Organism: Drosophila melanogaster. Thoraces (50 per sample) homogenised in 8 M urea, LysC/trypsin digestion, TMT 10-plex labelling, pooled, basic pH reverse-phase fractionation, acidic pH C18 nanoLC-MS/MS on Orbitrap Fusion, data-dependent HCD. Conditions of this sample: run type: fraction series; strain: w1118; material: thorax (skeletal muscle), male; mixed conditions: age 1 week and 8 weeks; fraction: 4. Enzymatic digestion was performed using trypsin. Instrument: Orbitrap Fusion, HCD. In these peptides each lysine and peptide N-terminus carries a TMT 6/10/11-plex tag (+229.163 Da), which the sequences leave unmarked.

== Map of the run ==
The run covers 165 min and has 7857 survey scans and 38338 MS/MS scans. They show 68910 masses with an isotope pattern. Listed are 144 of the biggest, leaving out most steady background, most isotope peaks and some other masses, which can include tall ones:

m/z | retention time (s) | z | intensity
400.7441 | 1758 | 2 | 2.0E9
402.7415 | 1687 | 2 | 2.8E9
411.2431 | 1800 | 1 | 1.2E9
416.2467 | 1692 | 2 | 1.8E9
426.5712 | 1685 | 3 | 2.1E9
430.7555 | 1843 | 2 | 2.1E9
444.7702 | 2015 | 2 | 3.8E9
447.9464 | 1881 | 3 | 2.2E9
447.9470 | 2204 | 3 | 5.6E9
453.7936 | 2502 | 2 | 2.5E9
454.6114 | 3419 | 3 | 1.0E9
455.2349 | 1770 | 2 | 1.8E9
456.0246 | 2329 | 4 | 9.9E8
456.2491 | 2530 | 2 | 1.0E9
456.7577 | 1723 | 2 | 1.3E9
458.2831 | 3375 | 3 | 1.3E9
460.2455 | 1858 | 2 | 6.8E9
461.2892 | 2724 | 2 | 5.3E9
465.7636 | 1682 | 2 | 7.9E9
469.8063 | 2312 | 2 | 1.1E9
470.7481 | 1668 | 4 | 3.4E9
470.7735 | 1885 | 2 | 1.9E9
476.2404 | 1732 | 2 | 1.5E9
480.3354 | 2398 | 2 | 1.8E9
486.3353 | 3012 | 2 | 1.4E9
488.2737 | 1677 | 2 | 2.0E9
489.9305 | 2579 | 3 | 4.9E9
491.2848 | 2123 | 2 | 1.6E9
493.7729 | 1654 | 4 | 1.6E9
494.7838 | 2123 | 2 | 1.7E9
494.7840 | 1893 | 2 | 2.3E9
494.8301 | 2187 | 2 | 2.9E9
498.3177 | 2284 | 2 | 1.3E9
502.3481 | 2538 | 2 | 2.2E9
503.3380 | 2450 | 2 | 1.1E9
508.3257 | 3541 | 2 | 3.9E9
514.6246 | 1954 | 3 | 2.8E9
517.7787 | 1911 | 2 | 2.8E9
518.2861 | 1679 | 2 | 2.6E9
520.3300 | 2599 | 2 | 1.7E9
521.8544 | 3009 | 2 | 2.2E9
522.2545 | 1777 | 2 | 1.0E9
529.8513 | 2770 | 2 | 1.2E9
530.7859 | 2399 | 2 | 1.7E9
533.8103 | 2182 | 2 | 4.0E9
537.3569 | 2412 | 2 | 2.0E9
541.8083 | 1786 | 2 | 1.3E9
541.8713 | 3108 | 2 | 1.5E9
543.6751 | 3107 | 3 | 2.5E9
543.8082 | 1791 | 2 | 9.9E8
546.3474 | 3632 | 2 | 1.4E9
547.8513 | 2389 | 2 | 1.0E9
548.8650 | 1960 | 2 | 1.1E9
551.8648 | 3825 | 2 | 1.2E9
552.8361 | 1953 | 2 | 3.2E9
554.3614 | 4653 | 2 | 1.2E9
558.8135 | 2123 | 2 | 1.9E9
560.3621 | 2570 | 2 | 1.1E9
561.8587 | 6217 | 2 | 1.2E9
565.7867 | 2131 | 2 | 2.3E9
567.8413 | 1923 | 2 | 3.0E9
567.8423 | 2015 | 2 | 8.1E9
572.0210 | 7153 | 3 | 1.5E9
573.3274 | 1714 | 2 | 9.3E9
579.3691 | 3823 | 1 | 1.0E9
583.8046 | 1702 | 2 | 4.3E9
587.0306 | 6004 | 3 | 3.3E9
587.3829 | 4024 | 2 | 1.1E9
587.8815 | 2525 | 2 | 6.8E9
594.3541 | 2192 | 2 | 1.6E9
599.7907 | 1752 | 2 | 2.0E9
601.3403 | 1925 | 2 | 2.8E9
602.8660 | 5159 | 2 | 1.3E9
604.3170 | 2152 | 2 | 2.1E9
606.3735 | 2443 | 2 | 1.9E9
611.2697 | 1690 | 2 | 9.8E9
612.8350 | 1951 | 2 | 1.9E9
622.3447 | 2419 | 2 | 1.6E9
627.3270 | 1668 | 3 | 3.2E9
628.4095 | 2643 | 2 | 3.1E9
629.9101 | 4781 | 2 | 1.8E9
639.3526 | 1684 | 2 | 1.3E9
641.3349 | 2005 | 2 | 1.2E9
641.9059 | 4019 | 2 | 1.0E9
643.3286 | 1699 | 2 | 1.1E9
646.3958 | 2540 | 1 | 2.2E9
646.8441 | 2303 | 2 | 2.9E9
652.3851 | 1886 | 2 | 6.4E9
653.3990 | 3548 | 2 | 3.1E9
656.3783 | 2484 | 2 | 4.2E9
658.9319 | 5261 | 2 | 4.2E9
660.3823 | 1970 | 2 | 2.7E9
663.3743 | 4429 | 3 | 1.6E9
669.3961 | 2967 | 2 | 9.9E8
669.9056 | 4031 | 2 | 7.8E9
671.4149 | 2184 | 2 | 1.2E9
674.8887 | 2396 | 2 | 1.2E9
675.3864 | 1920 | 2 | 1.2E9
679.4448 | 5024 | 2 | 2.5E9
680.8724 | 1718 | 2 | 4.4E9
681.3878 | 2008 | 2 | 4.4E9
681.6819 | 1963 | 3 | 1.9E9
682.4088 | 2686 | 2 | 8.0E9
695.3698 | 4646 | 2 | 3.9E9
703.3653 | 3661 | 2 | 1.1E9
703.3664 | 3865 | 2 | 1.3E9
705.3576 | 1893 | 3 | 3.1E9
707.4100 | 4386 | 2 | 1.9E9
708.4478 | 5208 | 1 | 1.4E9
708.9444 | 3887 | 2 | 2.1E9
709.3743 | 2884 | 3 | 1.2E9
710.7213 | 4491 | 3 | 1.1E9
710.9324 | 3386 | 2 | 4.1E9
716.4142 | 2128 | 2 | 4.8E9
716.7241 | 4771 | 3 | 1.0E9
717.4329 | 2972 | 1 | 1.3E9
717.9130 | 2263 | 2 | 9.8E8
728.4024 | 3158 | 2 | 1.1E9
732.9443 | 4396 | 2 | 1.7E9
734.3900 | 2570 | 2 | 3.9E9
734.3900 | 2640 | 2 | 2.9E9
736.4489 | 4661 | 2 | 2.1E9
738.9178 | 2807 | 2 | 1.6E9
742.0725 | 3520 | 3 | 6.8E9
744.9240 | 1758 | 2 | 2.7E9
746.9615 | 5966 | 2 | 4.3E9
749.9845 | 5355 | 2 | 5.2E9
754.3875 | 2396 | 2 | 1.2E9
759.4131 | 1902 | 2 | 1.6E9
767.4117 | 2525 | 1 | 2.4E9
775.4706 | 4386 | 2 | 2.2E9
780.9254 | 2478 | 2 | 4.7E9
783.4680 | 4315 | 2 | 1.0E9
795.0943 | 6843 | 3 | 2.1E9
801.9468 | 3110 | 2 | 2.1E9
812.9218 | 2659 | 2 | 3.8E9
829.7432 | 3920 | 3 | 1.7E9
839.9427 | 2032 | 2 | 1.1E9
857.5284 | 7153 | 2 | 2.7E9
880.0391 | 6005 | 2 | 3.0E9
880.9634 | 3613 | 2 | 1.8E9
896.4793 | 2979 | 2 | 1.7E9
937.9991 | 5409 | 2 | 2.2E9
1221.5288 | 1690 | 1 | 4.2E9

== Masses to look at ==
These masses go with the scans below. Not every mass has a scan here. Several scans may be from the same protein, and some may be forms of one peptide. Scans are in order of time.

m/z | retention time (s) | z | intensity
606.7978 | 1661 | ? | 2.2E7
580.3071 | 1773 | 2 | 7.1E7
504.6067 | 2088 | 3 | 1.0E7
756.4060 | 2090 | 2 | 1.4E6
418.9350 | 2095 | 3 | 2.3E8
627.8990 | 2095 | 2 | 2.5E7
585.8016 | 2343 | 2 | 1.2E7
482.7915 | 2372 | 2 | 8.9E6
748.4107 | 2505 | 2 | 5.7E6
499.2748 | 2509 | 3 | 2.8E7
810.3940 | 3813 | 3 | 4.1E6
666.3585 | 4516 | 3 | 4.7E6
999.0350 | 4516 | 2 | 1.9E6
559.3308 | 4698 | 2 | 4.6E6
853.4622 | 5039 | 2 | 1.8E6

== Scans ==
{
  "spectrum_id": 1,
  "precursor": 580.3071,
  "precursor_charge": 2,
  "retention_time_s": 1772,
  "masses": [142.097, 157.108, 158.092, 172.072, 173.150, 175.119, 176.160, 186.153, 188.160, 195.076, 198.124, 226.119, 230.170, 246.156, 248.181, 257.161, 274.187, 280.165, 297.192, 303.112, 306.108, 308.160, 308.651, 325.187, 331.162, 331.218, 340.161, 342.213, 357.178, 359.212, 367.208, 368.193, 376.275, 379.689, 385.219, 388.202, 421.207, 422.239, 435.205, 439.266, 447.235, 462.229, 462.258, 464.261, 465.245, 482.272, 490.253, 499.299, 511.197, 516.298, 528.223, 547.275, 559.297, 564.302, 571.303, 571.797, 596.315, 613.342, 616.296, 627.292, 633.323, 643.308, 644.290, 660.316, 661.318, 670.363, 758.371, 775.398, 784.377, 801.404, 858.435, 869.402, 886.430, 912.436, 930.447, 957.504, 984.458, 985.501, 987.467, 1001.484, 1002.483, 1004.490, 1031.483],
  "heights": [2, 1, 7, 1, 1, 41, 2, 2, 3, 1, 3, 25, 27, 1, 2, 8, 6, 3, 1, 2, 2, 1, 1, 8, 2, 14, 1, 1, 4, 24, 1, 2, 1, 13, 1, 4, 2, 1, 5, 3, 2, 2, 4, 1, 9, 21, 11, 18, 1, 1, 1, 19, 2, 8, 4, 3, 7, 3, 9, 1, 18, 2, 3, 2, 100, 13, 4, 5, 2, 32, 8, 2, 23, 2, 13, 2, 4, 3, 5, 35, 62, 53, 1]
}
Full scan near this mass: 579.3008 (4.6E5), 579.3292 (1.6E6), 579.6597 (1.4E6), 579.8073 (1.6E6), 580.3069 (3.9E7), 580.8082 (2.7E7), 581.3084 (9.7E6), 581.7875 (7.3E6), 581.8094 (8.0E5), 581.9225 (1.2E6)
Peak assignments: [(175.119, "y1"), (274.187, "y2"), (499.299, "y4"), (613.342, "y5"), (670.363, "y6"), (801.404, "y7"), (359.212, "b1"), (490.253, "b2"), (547.275, "b3"), (661.318, "b4"), (758.371, "b5"), (886.430, "b6"), (985.501, "b7"), (157.108, "y1-H2O"), (158.092, "y1-NH3"), (257.161, "y2-NH3"), (385.219, "y3-NH3"), (482.272, "y4-NH3"), (596.315, "y5-NH3"), (784.377, "y7-NH3"), (643.308, "b4-H2O"), (644.290, "b4-NH3"), (869.402, "b6-NH3"), (331.218, "a1"), (462.258, "a2"), (633.323, "a4"), (858.435, "a6"), (957.504, "a7"), (571.303, "p-H2O(2+)"), (571.797, "p-NH3(2+)"), (172.072, "internal GN"), (198.124, "internal PQ-CO"), (226.119, "internal PQ"), (303.112, "internal MGN"), (325.187, "internal PQV"), (340.161, "internal NPQ"), (230.170, "intact tag")]
Possible sequences: {"EMGNPQVR": 0.99}

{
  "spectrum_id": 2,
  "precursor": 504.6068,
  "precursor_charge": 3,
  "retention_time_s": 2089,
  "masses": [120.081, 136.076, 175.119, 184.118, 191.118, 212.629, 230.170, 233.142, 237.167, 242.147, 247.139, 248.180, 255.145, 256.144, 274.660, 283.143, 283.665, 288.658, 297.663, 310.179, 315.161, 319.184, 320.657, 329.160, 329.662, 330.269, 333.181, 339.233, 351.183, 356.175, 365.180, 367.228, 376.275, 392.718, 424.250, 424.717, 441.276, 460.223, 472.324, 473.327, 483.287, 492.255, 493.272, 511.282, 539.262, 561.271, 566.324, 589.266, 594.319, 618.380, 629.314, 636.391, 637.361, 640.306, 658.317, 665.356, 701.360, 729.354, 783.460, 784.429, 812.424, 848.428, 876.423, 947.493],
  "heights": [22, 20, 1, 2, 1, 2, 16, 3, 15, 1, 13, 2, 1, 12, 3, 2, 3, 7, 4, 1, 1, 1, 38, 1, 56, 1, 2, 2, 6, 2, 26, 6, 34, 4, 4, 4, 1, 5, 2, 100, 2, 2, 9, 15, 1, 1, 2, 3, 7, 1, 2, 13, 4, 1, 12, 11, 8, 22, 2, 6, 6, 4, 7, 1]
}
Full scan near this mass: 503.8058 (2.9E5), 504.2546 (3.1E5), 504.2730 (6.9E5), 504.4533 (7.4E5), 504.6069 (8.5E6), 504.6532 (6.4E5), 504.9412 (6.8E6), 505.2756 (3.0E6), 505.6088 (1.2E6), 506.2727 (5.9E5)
Peak assignments: [(376.275, "y1"), (473.327, "y2"), (237.167, "y2(2+)"), (636.391, "y3"), (783.460, "y4"), (367.228, "b1"), (184.118, "b1(2+)"), (424.250, "b2"), (212.629, "b2(2+)"), (511.282, "b3"), (256.144, "b3(2+)"), (658.317, "b4"), (329.662, "b4(2+)"), (729.354, "b5"), (365.180, "b5(2+)"), (876.423, "b6"), (618.380, "y3-H2O"), (493.272, "b3-H2O"), (247.139, "b3-H2O(2+)"), (594.319, "b4-CH4SO"), (640.306, "b4-H2O"), (320.657, "b4-H2O(2+)"), (665.356, "b5-CH4SO"), (356.175, "b5-H2O(2+)"), (812.424, "b6-CH4SO"), (339.233, "a1"), (483.287, "a3"), (701.360, "a5"), (848.428, "a6"), (120.081, "immonium F"), (136.076, "immonium Y"), (230.170, "intact tag")]
Possible sequences: {"HGSM(ox)AFYPK": 0.99}

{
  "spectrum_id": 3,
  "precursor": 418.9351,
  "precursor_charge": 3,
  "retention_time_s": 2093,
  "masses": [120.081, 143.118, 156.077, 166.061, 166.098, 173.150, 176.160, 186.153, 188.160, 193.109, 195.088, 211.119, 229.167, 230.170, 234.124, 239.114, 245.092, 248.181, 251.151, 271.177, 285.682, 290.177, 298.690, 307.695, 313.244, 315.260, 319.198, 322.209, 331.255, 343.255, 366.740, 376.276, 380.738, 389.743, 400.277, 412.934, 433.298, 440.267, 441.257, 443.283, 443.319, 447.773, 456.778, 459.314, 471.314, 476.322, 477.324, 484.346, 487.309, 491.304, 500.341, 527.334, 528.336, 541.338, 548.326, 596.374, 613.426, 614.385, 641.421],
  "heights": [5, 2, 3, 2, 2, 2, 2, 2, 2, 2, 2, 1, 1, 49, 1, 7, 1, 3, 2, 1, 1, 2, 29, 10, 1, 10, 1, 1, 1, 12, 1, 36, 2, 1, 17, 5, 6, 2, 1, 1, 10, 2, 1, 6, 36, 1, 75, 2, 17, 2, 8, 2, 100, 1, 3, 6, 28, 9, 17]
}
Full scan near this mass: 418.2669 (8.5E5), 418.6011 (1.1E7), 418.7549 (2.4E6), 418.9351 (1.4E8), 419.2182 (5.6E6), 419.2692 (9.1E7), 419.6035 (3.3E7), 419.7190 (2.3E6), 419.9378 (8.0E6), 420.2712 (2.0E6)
Peak assignments: [(376.276, "y1"), (477.324, "y2"), (614.385, "y3"), (307.695, "y3(2+)"), (456.778, "y7(2+)"), (343.255, "b1"), (400.277, "b2"), (471.314, "b3"), (528.336, "b4"), (641.421, "b5"), (389.743, "b6(2+)"), (440.267, "b7(2+)"), (459.314, "y2-H2O"), (596.374, "y3-H2O"), (298.690, "y3-H2O(2+)"), (447.773, "y7-H2O(2+)"), (380.738, "b6-H2O(2+)"), (315.260, "a1"), (443.319, "a3"), (500.341, "a4"), (613.426, "a5"), (412.934, "p-H2O(3+)"), (211.119, "internal HT-CO"), (239.114, "internal HT"), (251.151, "internal IH"), (230.170, "intact tag")]
Possible sequences: {"IGAGIHTK": 0.99}

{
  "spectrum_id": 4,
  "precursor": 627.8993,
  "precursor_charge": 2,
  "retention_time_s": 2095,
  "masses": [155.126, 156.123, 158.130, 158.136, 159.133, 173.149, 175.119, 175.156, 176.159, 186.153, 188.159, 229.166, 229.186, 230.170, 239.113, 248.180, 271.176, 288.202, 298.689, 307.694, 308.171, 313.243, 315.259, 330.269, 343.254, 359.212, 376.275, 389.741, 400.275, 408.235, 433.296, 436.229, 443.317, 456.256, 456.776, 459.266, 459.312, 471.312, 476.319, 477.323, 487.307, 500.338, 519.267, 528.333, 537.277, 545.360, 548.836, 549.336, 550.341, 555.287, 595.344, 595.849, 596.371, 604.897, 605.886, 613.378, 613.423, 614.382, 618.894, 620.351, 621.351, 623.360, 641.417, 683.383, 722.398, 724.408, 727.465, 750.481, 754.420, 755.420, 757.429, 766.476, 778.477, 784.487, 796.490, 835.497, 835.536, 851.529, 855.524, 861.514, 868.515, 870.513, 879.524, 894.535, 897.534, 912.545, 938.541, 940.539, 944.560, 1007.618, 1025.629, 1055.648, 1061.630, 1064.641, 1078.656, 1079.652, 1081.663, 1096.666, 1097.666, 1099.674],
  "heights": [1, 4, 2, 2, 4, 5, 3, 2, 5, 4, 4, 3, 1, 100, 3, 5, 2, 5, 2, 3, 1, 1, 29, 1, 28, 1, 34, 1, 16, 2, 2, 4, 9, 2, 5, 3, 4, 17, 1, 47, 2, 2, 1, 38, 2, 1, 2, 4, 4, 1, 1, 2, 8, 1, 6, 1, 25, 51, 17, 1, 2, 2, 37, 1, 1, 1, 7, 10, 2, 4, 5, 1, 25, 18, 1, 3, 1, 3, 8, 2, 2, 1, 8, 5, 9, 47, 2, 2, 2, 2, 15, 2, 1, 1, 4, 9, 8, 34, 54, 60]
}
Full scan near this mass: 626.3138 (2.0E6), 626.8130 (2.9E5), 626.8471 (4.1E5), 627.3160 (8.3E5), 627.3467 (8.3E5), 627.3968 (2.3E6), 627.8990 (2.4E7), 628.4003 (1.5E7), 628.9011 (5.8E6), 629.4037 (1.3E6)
The same neutral mass as scan 3, at another charge and at about the same time. The peaks in common include that scan's b3, b4, b5, b6(2+), y1, y2, y3 and y7(2+).
Peak assignments: [(376.275, "y1"), (477.323, "y2"), (614.382, "y3"), (727.465, "y4"), (784.487, "y5"), (855.524, "y6"), (912.545, "y7"), (456.776, "y7(2+)"), (343.254, "b1"), (400.275, "b2"), (471.312, "b3"), (528.333, "b4"), (641.417, "b5"), (778.477, "b6"), (389.741, "b6(2+)"), (879.524, "b7"), (459.312, "y2-H2O"), (596.371, "y3-H2O"), (766.476, "y5-H2O"), (894.535, "y7-H2O"), (861.514, "b7-H2O"), (315.259, "a1"), (443.317, "a3"), (500.338, "a4"), (613.423, "a5"), (750.481, "a6"), (851.529, "a7"), (618.894, "p-H2O(2+)"), (239.113, "internal HT"), (308.171, "internal GIH"), (230.170, "intact tag")]
Possible sequences: {"IGAGIHTK": 0.99}

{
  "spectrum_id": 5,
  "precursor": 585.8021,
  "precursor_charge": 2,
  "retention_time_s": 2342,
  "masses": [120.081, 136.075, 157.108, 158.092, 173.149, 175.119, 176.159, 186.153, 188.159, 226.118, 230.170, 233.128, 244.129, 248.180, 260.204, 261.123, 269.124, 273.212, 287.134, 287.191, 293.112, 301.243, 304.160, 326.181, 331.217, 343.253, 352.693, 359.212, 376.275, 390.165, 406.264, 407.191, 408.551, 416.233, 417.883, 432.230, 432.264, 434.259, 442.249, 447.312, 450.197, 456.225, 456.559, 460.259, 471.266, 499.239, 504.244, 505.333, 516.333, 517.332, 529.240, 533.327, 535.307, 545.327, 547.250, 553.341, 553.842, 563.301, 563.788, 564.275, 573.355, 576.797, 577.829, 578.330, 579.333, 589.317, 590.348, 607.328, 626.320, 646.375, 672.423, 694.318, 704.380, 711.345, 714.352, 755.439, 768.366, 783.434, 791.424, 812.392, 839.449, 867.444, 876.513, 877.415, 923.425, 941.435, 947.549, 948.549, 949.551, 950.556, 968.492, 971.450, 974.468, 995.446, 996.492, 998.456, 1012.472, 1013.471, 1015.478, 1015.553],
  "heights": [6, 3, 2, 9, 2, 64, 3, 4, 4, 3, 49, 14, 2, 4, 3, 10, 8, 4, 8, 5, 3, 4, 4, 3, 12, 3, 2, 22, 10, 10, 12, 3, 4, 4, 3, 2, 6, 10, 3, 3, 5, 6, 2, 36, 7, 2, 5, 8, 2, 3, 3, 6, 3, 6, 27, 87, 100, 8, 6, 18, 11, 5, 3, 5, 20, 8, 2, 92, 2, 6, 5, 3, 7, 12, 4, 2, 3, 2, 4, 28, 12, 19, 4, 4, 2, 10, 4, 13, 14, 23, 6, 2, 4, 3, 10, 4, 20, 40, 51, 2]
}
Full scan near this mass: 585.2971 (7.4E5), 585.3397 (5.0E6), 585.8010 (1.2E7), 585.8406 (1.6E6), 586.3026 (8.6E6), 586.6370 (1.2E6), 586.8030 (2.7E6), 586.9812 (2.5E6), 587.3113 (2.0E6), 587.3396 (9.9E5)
Peak assignments: [(175.119, "y1"), (304.160, "y2"), (564.275, "y4"), (711.345, "y5"), (812.392, "y6"), (359.212, "b1"), (460.259, "b2"), (607.328, "b3"), (704.380, "b4"), (867.444, "b5"), (996.492, "b6"), (157.108, "y1-H2O"), (158.092, "y1-NH3"), (287.134, "y2-NH3"), (450.197, "y3-NH3"), (547.250, "y4-NH3"), (694.318, "y5-NH3"), (442.249, "b2-H2O"), (589.317, "b3-H2O"), (331.217, "a1"), (432.264, "a2"), (579.333, "a3"), (839.449, "a5"), (968.492, "a6"), (576.797, "p-H2O(2+)"), (390.165, "internal PYE"), (120.081, "immonium F"), (136.075, "immonium Y"), (230.170, "intact tag")]
Possible sequences: {"ETFPYER": 0.99}

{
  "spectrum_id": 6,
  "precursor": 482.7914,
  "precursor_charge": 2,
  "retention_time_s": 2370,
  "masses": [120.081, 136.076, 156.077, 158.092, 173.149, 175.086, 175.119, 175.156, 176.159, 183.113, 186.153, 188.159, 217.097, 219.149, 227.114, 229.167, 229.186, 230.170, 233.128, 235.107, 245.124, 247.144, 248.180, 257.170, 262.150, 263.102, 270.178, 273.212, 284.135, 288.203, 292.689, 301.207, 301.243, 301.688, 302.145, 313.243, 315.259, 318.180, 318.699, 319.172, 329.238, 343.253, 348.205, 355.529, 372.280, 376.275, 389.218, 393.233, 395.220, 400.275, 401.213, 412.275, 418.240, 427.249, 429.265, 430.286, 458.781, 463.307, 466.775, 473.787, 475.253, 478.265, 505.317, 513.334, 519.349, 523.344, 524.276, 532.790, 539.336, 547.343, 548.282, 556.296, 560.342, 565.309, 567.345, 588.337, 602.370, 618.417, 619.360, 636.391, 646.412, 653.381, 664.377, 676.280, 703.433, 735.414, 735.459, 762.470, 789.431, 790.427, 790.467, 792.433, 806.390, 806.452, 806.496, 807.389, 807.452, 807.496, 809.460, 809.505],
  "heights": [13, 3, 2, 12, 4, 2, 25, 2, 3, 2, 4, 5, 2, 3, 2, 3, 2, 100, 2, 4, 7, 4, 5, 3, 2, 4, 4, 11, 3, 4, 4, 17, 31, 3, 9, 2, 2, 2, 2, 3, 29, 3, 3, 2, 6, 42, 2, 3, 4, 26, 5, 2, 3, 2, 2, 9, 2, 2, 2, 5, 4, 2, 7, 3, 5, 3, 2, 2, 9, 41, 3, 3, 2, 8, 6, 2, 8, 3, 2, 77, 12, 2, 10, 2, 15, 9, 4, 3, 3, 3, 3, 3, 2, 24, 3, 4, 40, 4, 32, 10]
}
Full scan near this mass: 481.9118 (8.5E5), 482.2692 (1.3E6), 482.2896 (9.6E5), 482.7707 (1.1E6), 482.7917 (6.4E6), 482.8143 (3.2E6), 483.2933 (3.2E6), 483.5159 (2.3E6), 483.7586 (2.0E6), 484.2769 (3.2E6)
Peak assignments: [(175.119, "y1"), (262.150, "y2"), (319.172, "y3"), (418.240, "y4"), (565.309, "y5"), (664.377, "y6"), (301.207, "b1"), (400.275, "b2"), (547.343, "b3"), (646.412, "b4"), (703.433, "b5"), (790.467, "b6"), (158.092, "y1-NH3"), (245.124, "y2-NH3"), (302.145, "y3-NH3"), (401.213, "y4-NH3"), (548.282, "y5-NH3"), (273.212, "a1"), (372.280, "a2"), (519.349, "a3"), (618.417, "a4"), (762.470, "a6"), (473.787, "p-H2O(2+)"), (120.081, "immonium F"), (230.170, "intact tag")]
Possible sequences: {"AVFVGSR": 0.99}

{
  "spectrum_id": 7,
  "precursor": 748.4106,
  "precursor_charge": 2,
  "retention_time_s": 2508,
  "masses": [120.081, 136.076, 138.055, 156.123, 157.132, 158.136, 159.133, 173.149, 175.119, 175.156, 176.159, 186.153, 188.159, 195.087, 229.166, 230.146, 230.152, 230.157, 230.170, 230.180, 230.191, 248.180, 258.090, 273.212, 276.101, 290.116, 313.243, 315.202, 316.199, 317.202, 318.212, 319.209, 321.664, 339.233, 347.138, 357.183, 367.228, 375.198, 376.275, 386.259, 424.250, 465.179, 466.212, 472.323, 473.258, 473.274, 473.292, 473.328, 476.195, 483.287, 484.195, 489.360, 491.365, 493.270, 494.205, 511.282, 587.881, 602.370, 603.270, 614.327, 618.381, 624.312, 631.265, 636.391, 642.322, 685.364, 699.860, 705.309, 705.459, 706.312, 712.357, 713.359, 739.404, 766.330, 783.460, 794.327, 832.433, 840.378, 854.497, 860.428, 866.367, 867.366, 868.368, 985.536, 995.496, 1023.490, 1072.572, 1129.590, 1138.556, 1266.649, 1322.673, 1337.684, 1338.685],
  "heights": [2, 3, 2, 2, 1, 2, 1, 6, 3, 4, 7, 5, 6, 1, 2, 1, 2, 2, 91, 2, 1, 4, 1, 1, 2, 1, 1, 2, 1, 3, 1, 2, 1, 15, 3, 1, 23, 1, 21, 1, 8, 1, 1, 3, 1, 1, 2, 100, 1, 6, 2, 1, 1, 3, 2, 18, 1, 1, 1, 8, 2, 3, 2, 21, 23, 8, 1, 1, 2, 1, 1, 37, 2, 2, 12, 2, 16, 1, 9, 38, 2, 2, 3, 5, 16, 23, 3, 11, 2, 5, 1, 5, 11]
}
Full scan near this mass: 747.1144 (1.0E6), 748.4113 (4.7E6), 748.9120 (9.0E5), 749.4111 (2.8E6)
Relative to scan 2, the neutral mass is about 15.99 Da lighter. Shared peaks include that scan's b1, b2, b3, y1, y2, y3 and y4. Moved by the same mass, divided by the ion's charge: that scan's b4 to 642.322, b4(2+) to 321.664, b5 to 713.359, b5(2+) to 357.183, b6 to 860.428.
Peak assignments: [(376.275, "y1"), (473.328, "y2"), (636.391, "y3"), (783.460, "y4"), (854.497, "y5"), (985.536, "y6"), (493.270, "y6(2+)"), (1072.572, "y7"), (1129.590, "y8"), (367.228, "b1"), (424.250, "b2"), (511.282, "b3"), (642.322, "b4"), (321.664, "b4(2+)"), (713.359, "b5"), (357.183, "b5(2+)"), (860.428, "b6"), (1023.490, "b7"), (618.381, "y3-H2O"), (624.312, "b4-H2O"), (339.233, "a1"), (483.287, "a3"), (614.327, "a4"), (685.364, "a5"), (832.433, "a6"), (995.496, "a7"), (739.404, "p-H2O(2+)"), (258.090, "internal GSM-H2O"), (276.101, "internal GSM"), (290.116, "internal SMA"), (347.138, "internal GSMA"), (120.081, "immonium F"), (136.076, "immonium Y"), (230.170, "intact tag")]
Possible sequences: {"HGSMAFYPK": 0.99}

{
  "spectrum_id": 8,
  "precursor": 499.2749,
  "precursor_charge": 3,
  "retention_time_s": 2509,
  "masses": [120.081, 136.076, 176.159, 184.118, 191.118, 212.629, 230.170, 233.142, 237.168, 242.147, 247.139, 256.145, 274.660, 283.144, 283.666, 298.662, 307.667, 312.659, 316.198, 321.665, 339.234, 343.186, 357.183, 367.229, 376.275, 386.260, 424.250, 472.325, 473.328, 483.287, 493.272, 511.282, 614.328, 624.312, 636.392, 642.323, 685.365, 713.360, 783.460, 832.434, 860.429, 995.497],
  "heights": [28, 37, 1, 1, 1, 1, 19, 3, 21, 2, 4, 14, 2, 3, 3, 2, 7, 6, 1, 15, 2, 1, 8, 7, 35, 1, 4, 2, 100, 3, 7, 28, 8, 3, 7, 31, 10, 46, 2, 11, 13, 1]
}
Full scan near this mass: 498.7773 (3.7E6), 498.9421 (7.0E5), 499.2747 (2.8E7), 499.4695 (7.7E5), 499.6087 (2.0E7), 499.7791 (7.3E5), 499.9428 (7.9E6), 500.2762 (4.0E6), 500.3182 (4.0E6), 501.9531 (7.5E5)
The same neutral mass as scan 7, in a different charge state and at about the same time. Shared peaks include scan 7's b5, b5(2+), b6, y1, y2, y3, y4 and y6(2+).
Peak assignments: [(376.275, "y1"), (473.328, "y2"), (237.168, "y2(2+)"), (636.392, "y3"), (783.460, "y4"), (493.272, "y6(2+)"), (367.229, "b1"), (184.118, "b1(2+)"), (424.250, "b2"), (212.629, "b2(2+)"), (511.282, "b3"), (256.145, "b3(2+)"), (642.323, "b4"), (321.665, "b4(2+)"), (713.360, "b5"), (357.183, "b5(2+)"), (860.429, "b6"), (247.139, "b3-H2O(2+)"), (624.312, "b4-H2O"), (312.659, "b4-H2O(2+)"), (339.234, "a1"), (483.287, "a3"), (614.328, "a4"), (685.365, "a5"), (832.434, "a6"), (120.081, "immonium F"), (136.076, "immonium Y"), (230.170, "intact tag")]
Possible sequences: {"HGSMAFYPK": 0.99}

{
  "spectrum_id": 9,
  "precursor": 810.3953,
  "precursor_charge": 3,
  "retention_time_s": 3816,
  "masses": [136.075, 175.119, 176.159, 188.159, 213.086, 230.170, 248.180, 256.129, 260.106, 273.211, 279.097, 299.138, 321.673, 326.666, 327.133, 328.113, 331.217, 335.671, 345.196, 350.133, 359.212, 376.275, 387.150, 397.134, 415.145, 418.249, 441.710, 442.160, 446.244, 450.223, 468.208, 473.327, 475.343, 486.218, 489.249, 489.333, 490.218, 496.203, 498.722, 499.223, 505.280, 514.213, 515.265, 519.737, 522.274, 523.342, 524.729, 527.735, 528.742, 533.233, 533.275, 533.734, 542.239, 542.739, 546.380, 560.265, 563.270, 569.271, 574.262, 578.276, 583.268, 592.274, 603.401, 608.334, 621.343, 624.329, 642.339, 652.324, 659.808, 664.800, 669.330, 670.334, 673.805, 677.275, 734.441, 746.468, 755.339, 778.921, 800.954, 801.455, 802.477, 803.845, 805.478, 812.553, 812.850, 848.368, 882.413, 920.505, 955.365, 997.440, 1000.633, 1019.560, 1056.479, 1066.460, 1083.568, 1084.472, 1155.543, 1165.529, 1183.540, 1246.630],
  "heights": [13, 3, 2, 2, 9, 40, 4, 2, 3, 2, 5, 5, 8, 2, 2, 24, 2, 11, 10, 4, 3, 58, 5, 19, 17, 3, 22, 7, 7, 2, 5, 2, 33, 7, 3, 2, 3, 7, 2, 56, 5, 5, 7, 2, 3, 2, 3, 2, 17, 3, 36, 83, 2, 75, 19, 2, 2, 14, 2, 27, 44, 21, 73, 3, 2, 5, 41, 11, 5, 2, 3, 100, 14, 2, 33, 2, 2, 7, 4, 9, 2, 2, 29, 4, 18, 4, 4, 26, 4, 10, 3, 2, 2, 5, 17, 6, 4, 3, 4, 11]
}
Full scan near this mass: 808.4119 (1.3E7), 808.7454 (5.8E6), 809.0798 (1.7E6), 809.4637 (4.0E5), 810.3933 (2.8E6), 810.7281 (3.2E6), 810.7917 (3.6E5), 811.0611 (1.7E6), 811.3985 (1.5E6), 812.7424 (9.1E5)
Peak assignments: [(376.275, "y1"), (475.343, "y2"), (546.380, "y3"), (603.401, "y4"), (734.441, "y5"), (805.478, "y6"), (920.505, "y7"), (1083.568, "y8"), (1246.630, "y9"), (345.196, "b1"), (446.244, "b2"), (533.275, "b3"), (670.334, "b4"), (335.671, "b4(2+)"), (882.413, "b6"), (441.710, "b6(2+)"), (997.440, "b7"), (499.223, "b7(2+)"), (1084.472, "b8"), (542.739, "b8(2+)"), (1183.540, "b9"), (592.274, "b9(2+)"), (673.805, "b10(2+)"), (755.339, "b11(2+)"), (812.850, "b12(2+)"), (848.368, "b13(2+)"), (359.212, "y5-NH3(2+)"), (515.265, "b3-H2O"), (652.324, "b4-H2O"), (326.666, "b4-H2O(2+)"), (490.218, "b7-H2O(2+)"), (1066.460, "b8-H2O"), (533.734, "b8-H2O(2+)"), (1165.529, "b9-H2O"), (583.268, "b9-H2O(2+)"), (664.800, "b10-H2O(2+)"), (803.845, "b12-H2O(2+)"), (418.249, "a2"), (505.280, "a3"), (642.339, "a4"), (1056.479, "a8"), (1155.543, "a9"), (213.086, "internal PD"), (260.106, "internal AMG"), (279.097, "internal YD"), (299.138, "internal YY-CO"), (327.133, "internal YY"), (328.113, "internal PDD"), (350.133, "internal YDA"), (415.145, "internal PDDS"), (442.160, "internal YYD"), (514.213, "internal PDDSV"), (677.275, "internal PDDSVY"), (136.075, "immonium Y"), (230.170, "intact tag")]
Possible sequences: {"DTSHPDDSVYYDAMGAVK": 0.99}

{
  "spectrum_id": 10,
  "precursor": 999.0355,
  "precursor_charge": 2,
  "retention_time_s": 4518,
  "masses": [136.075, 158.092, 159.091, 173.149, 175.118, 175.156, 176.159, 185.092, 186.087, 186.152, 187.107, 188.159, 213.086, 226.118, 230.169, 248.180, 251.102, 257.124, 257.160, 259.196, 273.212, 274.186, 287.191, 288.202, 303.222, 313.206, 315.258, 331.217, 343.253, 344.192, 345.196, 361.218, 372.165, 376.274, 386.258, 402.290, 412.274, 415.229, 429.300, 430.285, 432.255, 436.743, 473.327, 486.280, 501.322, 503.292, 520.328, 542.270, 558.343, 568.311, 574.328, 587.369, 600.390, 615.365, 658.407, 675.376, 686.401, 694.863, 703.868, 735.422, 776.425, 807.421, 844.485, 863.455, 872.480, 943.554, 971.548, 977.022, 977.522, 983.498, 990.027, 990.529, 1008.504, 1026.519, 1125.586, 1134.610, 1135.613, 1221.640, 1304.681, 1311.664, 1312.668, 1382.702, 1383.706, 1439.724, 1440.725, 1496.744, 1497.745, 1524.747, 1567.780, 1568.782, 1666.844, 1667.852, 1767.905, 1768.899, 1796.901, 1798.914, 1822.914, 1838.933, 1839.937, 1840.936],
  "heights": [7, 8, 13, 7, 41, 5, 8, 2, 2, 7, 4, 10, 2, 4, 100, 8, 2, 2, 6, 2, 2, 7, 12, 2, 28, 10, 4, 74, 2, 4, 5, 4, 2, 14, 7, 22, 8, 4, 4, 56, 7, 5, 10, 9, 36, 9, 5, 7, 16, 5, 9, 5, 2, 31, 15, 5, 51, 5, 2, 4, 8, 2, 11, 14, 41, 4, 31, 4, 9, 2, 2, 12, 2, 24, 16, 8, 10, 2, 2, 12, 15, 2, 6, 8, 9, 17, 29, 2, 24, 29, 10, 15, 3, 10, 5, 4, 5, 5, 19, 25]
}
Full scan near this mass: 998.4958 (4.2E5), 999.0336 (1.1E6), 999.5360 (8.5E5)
Peak assignments: [(175.118, "y1"), (274.186, "y2"), (361.218, "y3"), (432.255, "y4"), (503.292, "y5"), (574.328, "y6"), (675.376, "y7"), (776.425, "y8"), (863.455, "y9"), (1026.519, "y10"), (1125.586, "y11"), (1311.664, "y12"), (1382.702, "y13"), (1439.724, "y14"), (1496.744, "y15"), (1567.780, "y16"), (1666.844, "y17"), (331.217, "b1"), (430.285, "b2"), (501.322, "b3"), (558.343, "b4"), (615.365, "b5"), (686.401, "b6"), (872.480, "b7"), (971.548, "b8"), (1134.610, "b9"), (1221.640, "b10"), (158.092, "y1-NH3"), (257.160, "y2-NH3"), (344.192, "y3-NH3"), (415.229, "y4-NH3"), (1008.504, "y10-H2O"), (412.274, "b2-H2O"), (1304.681, "b11-H2O"), (303.222, "a1"), (402.290, "a2"), (473.327, "a3"), (587.369, "a5"), (658.407, "a6"), (844.485, "a7"), (943.554, "a8"), (990.027, "p-H2O(2+)"), (990.529, "p-NH3(2+)"), (186.087, "internal AGG"), (187.107, "internal SV"), (251.102, "internal YS"), (257.124, "internal AGGA"), (372.165, "internal GGAW"), (136.075, "immonium Y"), (159.091, "immonium W"), (230.169, "intact tag"), (1135.613, "b9 M+1"), (1312.668, "y12 M+1"), (1440.725, "y14 M+1"), (1497.745, "y15 M+1"), (1568.782, "y16 M+1"), (1667.852, "y17 M+1")]
Possible sequences: {"TVAGGAWVYSTTAAASVR": 0.99}

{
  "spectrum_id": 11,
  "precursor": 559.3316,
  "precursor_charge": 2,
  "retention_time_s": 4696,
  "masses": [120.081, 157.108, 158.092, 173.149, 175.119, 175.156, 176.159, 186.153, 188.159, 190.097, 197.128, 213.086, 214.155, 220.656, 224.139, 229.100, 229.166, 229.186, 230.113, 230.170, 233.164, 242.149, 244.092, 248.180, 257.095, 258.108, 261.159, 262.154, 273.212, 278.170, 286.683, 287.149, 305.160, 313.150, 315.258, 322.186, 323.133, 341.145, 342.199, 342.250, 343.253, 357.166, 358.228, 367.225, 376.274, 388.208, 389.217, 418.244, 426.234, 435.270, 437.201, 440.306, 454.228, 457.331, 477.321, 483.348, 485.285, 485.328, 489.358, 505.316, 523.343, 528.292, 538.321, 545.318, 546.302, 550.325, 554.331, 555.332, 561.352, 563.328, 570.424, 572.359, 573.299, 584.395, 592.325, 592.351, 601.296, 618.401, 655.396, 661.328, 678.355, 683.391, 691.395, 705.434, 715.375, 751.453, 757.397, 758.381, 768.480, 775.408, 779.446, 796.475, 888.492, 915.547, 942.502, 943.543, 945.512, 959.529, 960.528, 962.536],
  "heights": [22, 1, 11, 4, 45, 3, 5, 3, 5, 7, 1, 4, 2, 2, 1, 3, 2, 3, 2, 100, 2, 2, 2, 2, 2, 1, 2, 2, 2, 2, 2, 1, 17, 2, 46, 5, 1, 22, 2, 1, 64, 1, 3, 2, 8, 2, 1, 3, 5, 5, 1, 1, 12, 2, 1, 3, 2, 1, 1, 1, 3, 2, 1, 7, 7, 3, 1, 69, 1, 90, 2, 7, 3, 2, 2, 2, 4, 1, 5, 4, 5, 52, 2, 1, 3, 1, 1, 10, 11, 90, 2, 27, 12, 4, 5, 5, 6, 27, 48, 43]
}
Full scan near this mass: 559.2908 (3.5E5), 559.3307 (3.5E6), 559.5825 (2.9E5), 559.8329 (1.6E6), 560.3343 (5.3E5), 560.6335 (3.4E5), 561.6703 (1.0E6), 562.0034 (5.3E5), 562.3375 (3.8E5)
Peak assignments: [(175.119, "y1"), (322.186, "y2"), (435.270, "y3"), (563.328, "y4"), (678.355, "y5"), (775.408, "y6"), (388.208, "y6(2+)"), (343.253, "b1"), (440.306, "b2"), (555.332, "b3"), (683.391, "b4"), (796.475, "b5"), (943.543, "b6"), (157.108, "y1-H2O"), (158.092, "y1-NH3"), (305.160, "y2-NH3"), (418.244, "y3-NH3"), (545.318, "y4-H2O"), (546.302, "y4-NH3"), (661.328, "y5-NH3"), (757.397, "y6-H2O"), (758.381, "y6-NH3"), (779.446, "b5-NH3"), (315.258, "a1"), (655.396, "a4"), (768.480, "a5"), (915.547, "a6"), (550.325, "p-H2O(2+)"), (213.086, "internal PD"), (214.155, "internal QL-CO"), (233.164, "internal LF-CO"), (242.149, "internal QL"), (244.092, "internal DQ"), (261.159, "internal LF"), (341.145, "internal PDQ"), (389.217, "internal QLF"), (454.228, "internal PDQL"), (601.296, "internal PDQLF"), (120.081, "immonium F"), (230.170, "intact tag")]
Possible sequences: {"LPDQLFR": 0.99}

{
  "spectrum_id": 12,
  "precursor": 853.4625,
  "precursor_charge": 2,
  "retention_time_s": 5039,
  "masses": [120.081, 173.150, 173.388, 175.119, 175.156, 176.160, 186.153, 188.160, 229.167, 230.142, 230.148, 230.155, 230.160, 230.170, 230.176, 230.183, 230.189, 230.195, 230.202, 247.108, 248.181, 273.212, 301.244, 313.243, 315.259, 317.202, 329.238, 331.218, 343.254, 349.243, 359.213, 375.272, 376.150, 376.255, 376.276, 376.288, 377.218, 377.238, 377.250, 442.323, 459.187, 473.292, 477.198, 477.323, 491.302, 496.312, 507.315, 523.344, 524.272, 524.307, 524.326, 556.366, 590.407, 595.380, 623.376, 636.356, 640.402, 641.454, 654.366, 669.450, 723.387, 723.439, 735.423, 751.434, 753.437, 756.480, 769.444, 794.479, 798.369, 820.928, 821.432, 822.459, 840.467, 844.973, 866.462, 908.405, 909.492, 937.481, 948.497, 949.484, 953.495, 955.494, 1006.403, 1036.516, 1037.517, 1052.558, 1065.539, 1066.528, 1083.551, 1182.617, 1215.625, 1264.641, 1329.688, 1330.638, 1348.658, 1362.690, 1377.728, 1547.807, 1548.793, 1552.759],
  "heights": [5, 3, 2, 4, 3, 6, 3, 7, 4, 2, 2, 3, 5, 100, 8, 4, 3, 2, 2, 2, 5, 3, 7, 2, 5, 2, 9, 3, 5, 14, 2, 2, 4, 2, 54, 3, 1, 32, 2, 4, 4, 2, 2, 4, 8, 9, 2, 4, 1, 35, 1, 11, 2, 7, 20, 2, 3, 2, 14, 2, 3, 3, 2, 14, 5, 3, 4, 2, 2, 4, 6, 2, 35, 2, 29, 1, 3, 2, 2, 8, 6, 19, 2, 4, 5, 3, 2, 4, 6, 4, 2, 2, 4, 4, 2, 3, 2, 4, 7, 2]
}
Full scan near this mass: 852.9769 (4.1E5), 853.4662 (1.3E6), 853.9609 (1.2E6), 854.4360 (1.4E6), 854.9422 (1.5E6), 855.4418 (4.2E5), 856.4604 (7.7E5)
Peak assignments: [(376.276, "y1"), (491.302, "y2"), (654.366, "y3"), (753.437, "y4"), (840.467, "y5"), (955.494, "y6"), (1083.551, "y7"), (1182.617, "y8"), (1329.688, "y9"), (377.238, "b1"), (524.307, "b2"), (623.376, "b3"), (751.434, "b4"), (866.462, "b5"), (953.495, "b6"), (1052.558, "b7"), (1215.625, "b8"), (473.292, "y2-H2O"), (636.356, "y3-H2O"), (735.423, "y4-H2O"), (822.459, "y5-H2O"), (937.481, "y6-H2O"), (1065.539, "y7-H2O"), (1066.528, "y7-NH3"), (349.243, "a1"), (496.312, "a2"), (595.380, "a3"), (723.439, "a4"), (120.081, "immonium F"), (230.170, "intact tag")]
Possible sequences: {"FFVQDSVYDK": 0.99}

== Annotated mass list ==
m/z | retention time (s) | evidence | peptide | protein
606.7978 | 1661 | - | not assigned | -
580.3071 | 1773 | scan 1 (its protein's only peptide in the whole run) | EMGNPQVR | Sac1 (rests on one peptide)
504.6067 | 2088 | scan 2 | HGSM(ox)AFYPK | RpL3
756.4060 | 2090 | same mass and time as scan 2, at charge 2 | HGSM(ox)AFYPK | RpL3
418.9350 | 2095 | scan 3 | IGAGIHTK | RpL3
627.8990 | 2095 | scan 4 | IGAGIHTK | RpL3
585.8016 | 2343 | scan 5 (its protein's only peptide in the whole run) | ETFPYER | Alas (rests on one peptide)
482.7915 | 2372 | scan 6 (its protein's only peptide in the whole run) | AVFVGSR | Flad1 (rests on one peptide)
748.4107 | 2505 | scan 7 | HGSMAFYPK | RpL3
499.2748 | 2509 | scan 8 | HGSMAFYPK | RpL3
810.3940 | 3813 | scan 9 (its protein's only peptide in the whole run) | DTSHPDDSVYYDAMGAVK | Asator (rests on one peptide)
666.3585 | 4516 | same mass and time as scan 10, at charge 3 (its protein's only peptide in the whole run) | TVAGGAWVYSTTAAASVR | RpL37A (rests on one peptide)
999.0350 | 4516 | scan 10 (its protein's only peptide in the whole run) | TVAGGAWVYSTTAAASVR | RpL37A (rests on one peptide)
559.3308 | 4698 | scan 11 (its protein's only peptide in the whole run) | LPDQLFR | GH08155p (Q7KT58) (rests on one peptide)
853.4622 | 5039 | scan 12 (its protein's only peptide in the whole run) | FFVQDSVYDK | Ssadh (rests on one peptide)

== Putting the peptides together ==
- Scans 2, 3, 4, 7 and 8: 2 peptides of Large ribosomal subunit protein uL3 (RpL3, O16797). These scans cover residues 11-19 and 287-294 of its 416 residues.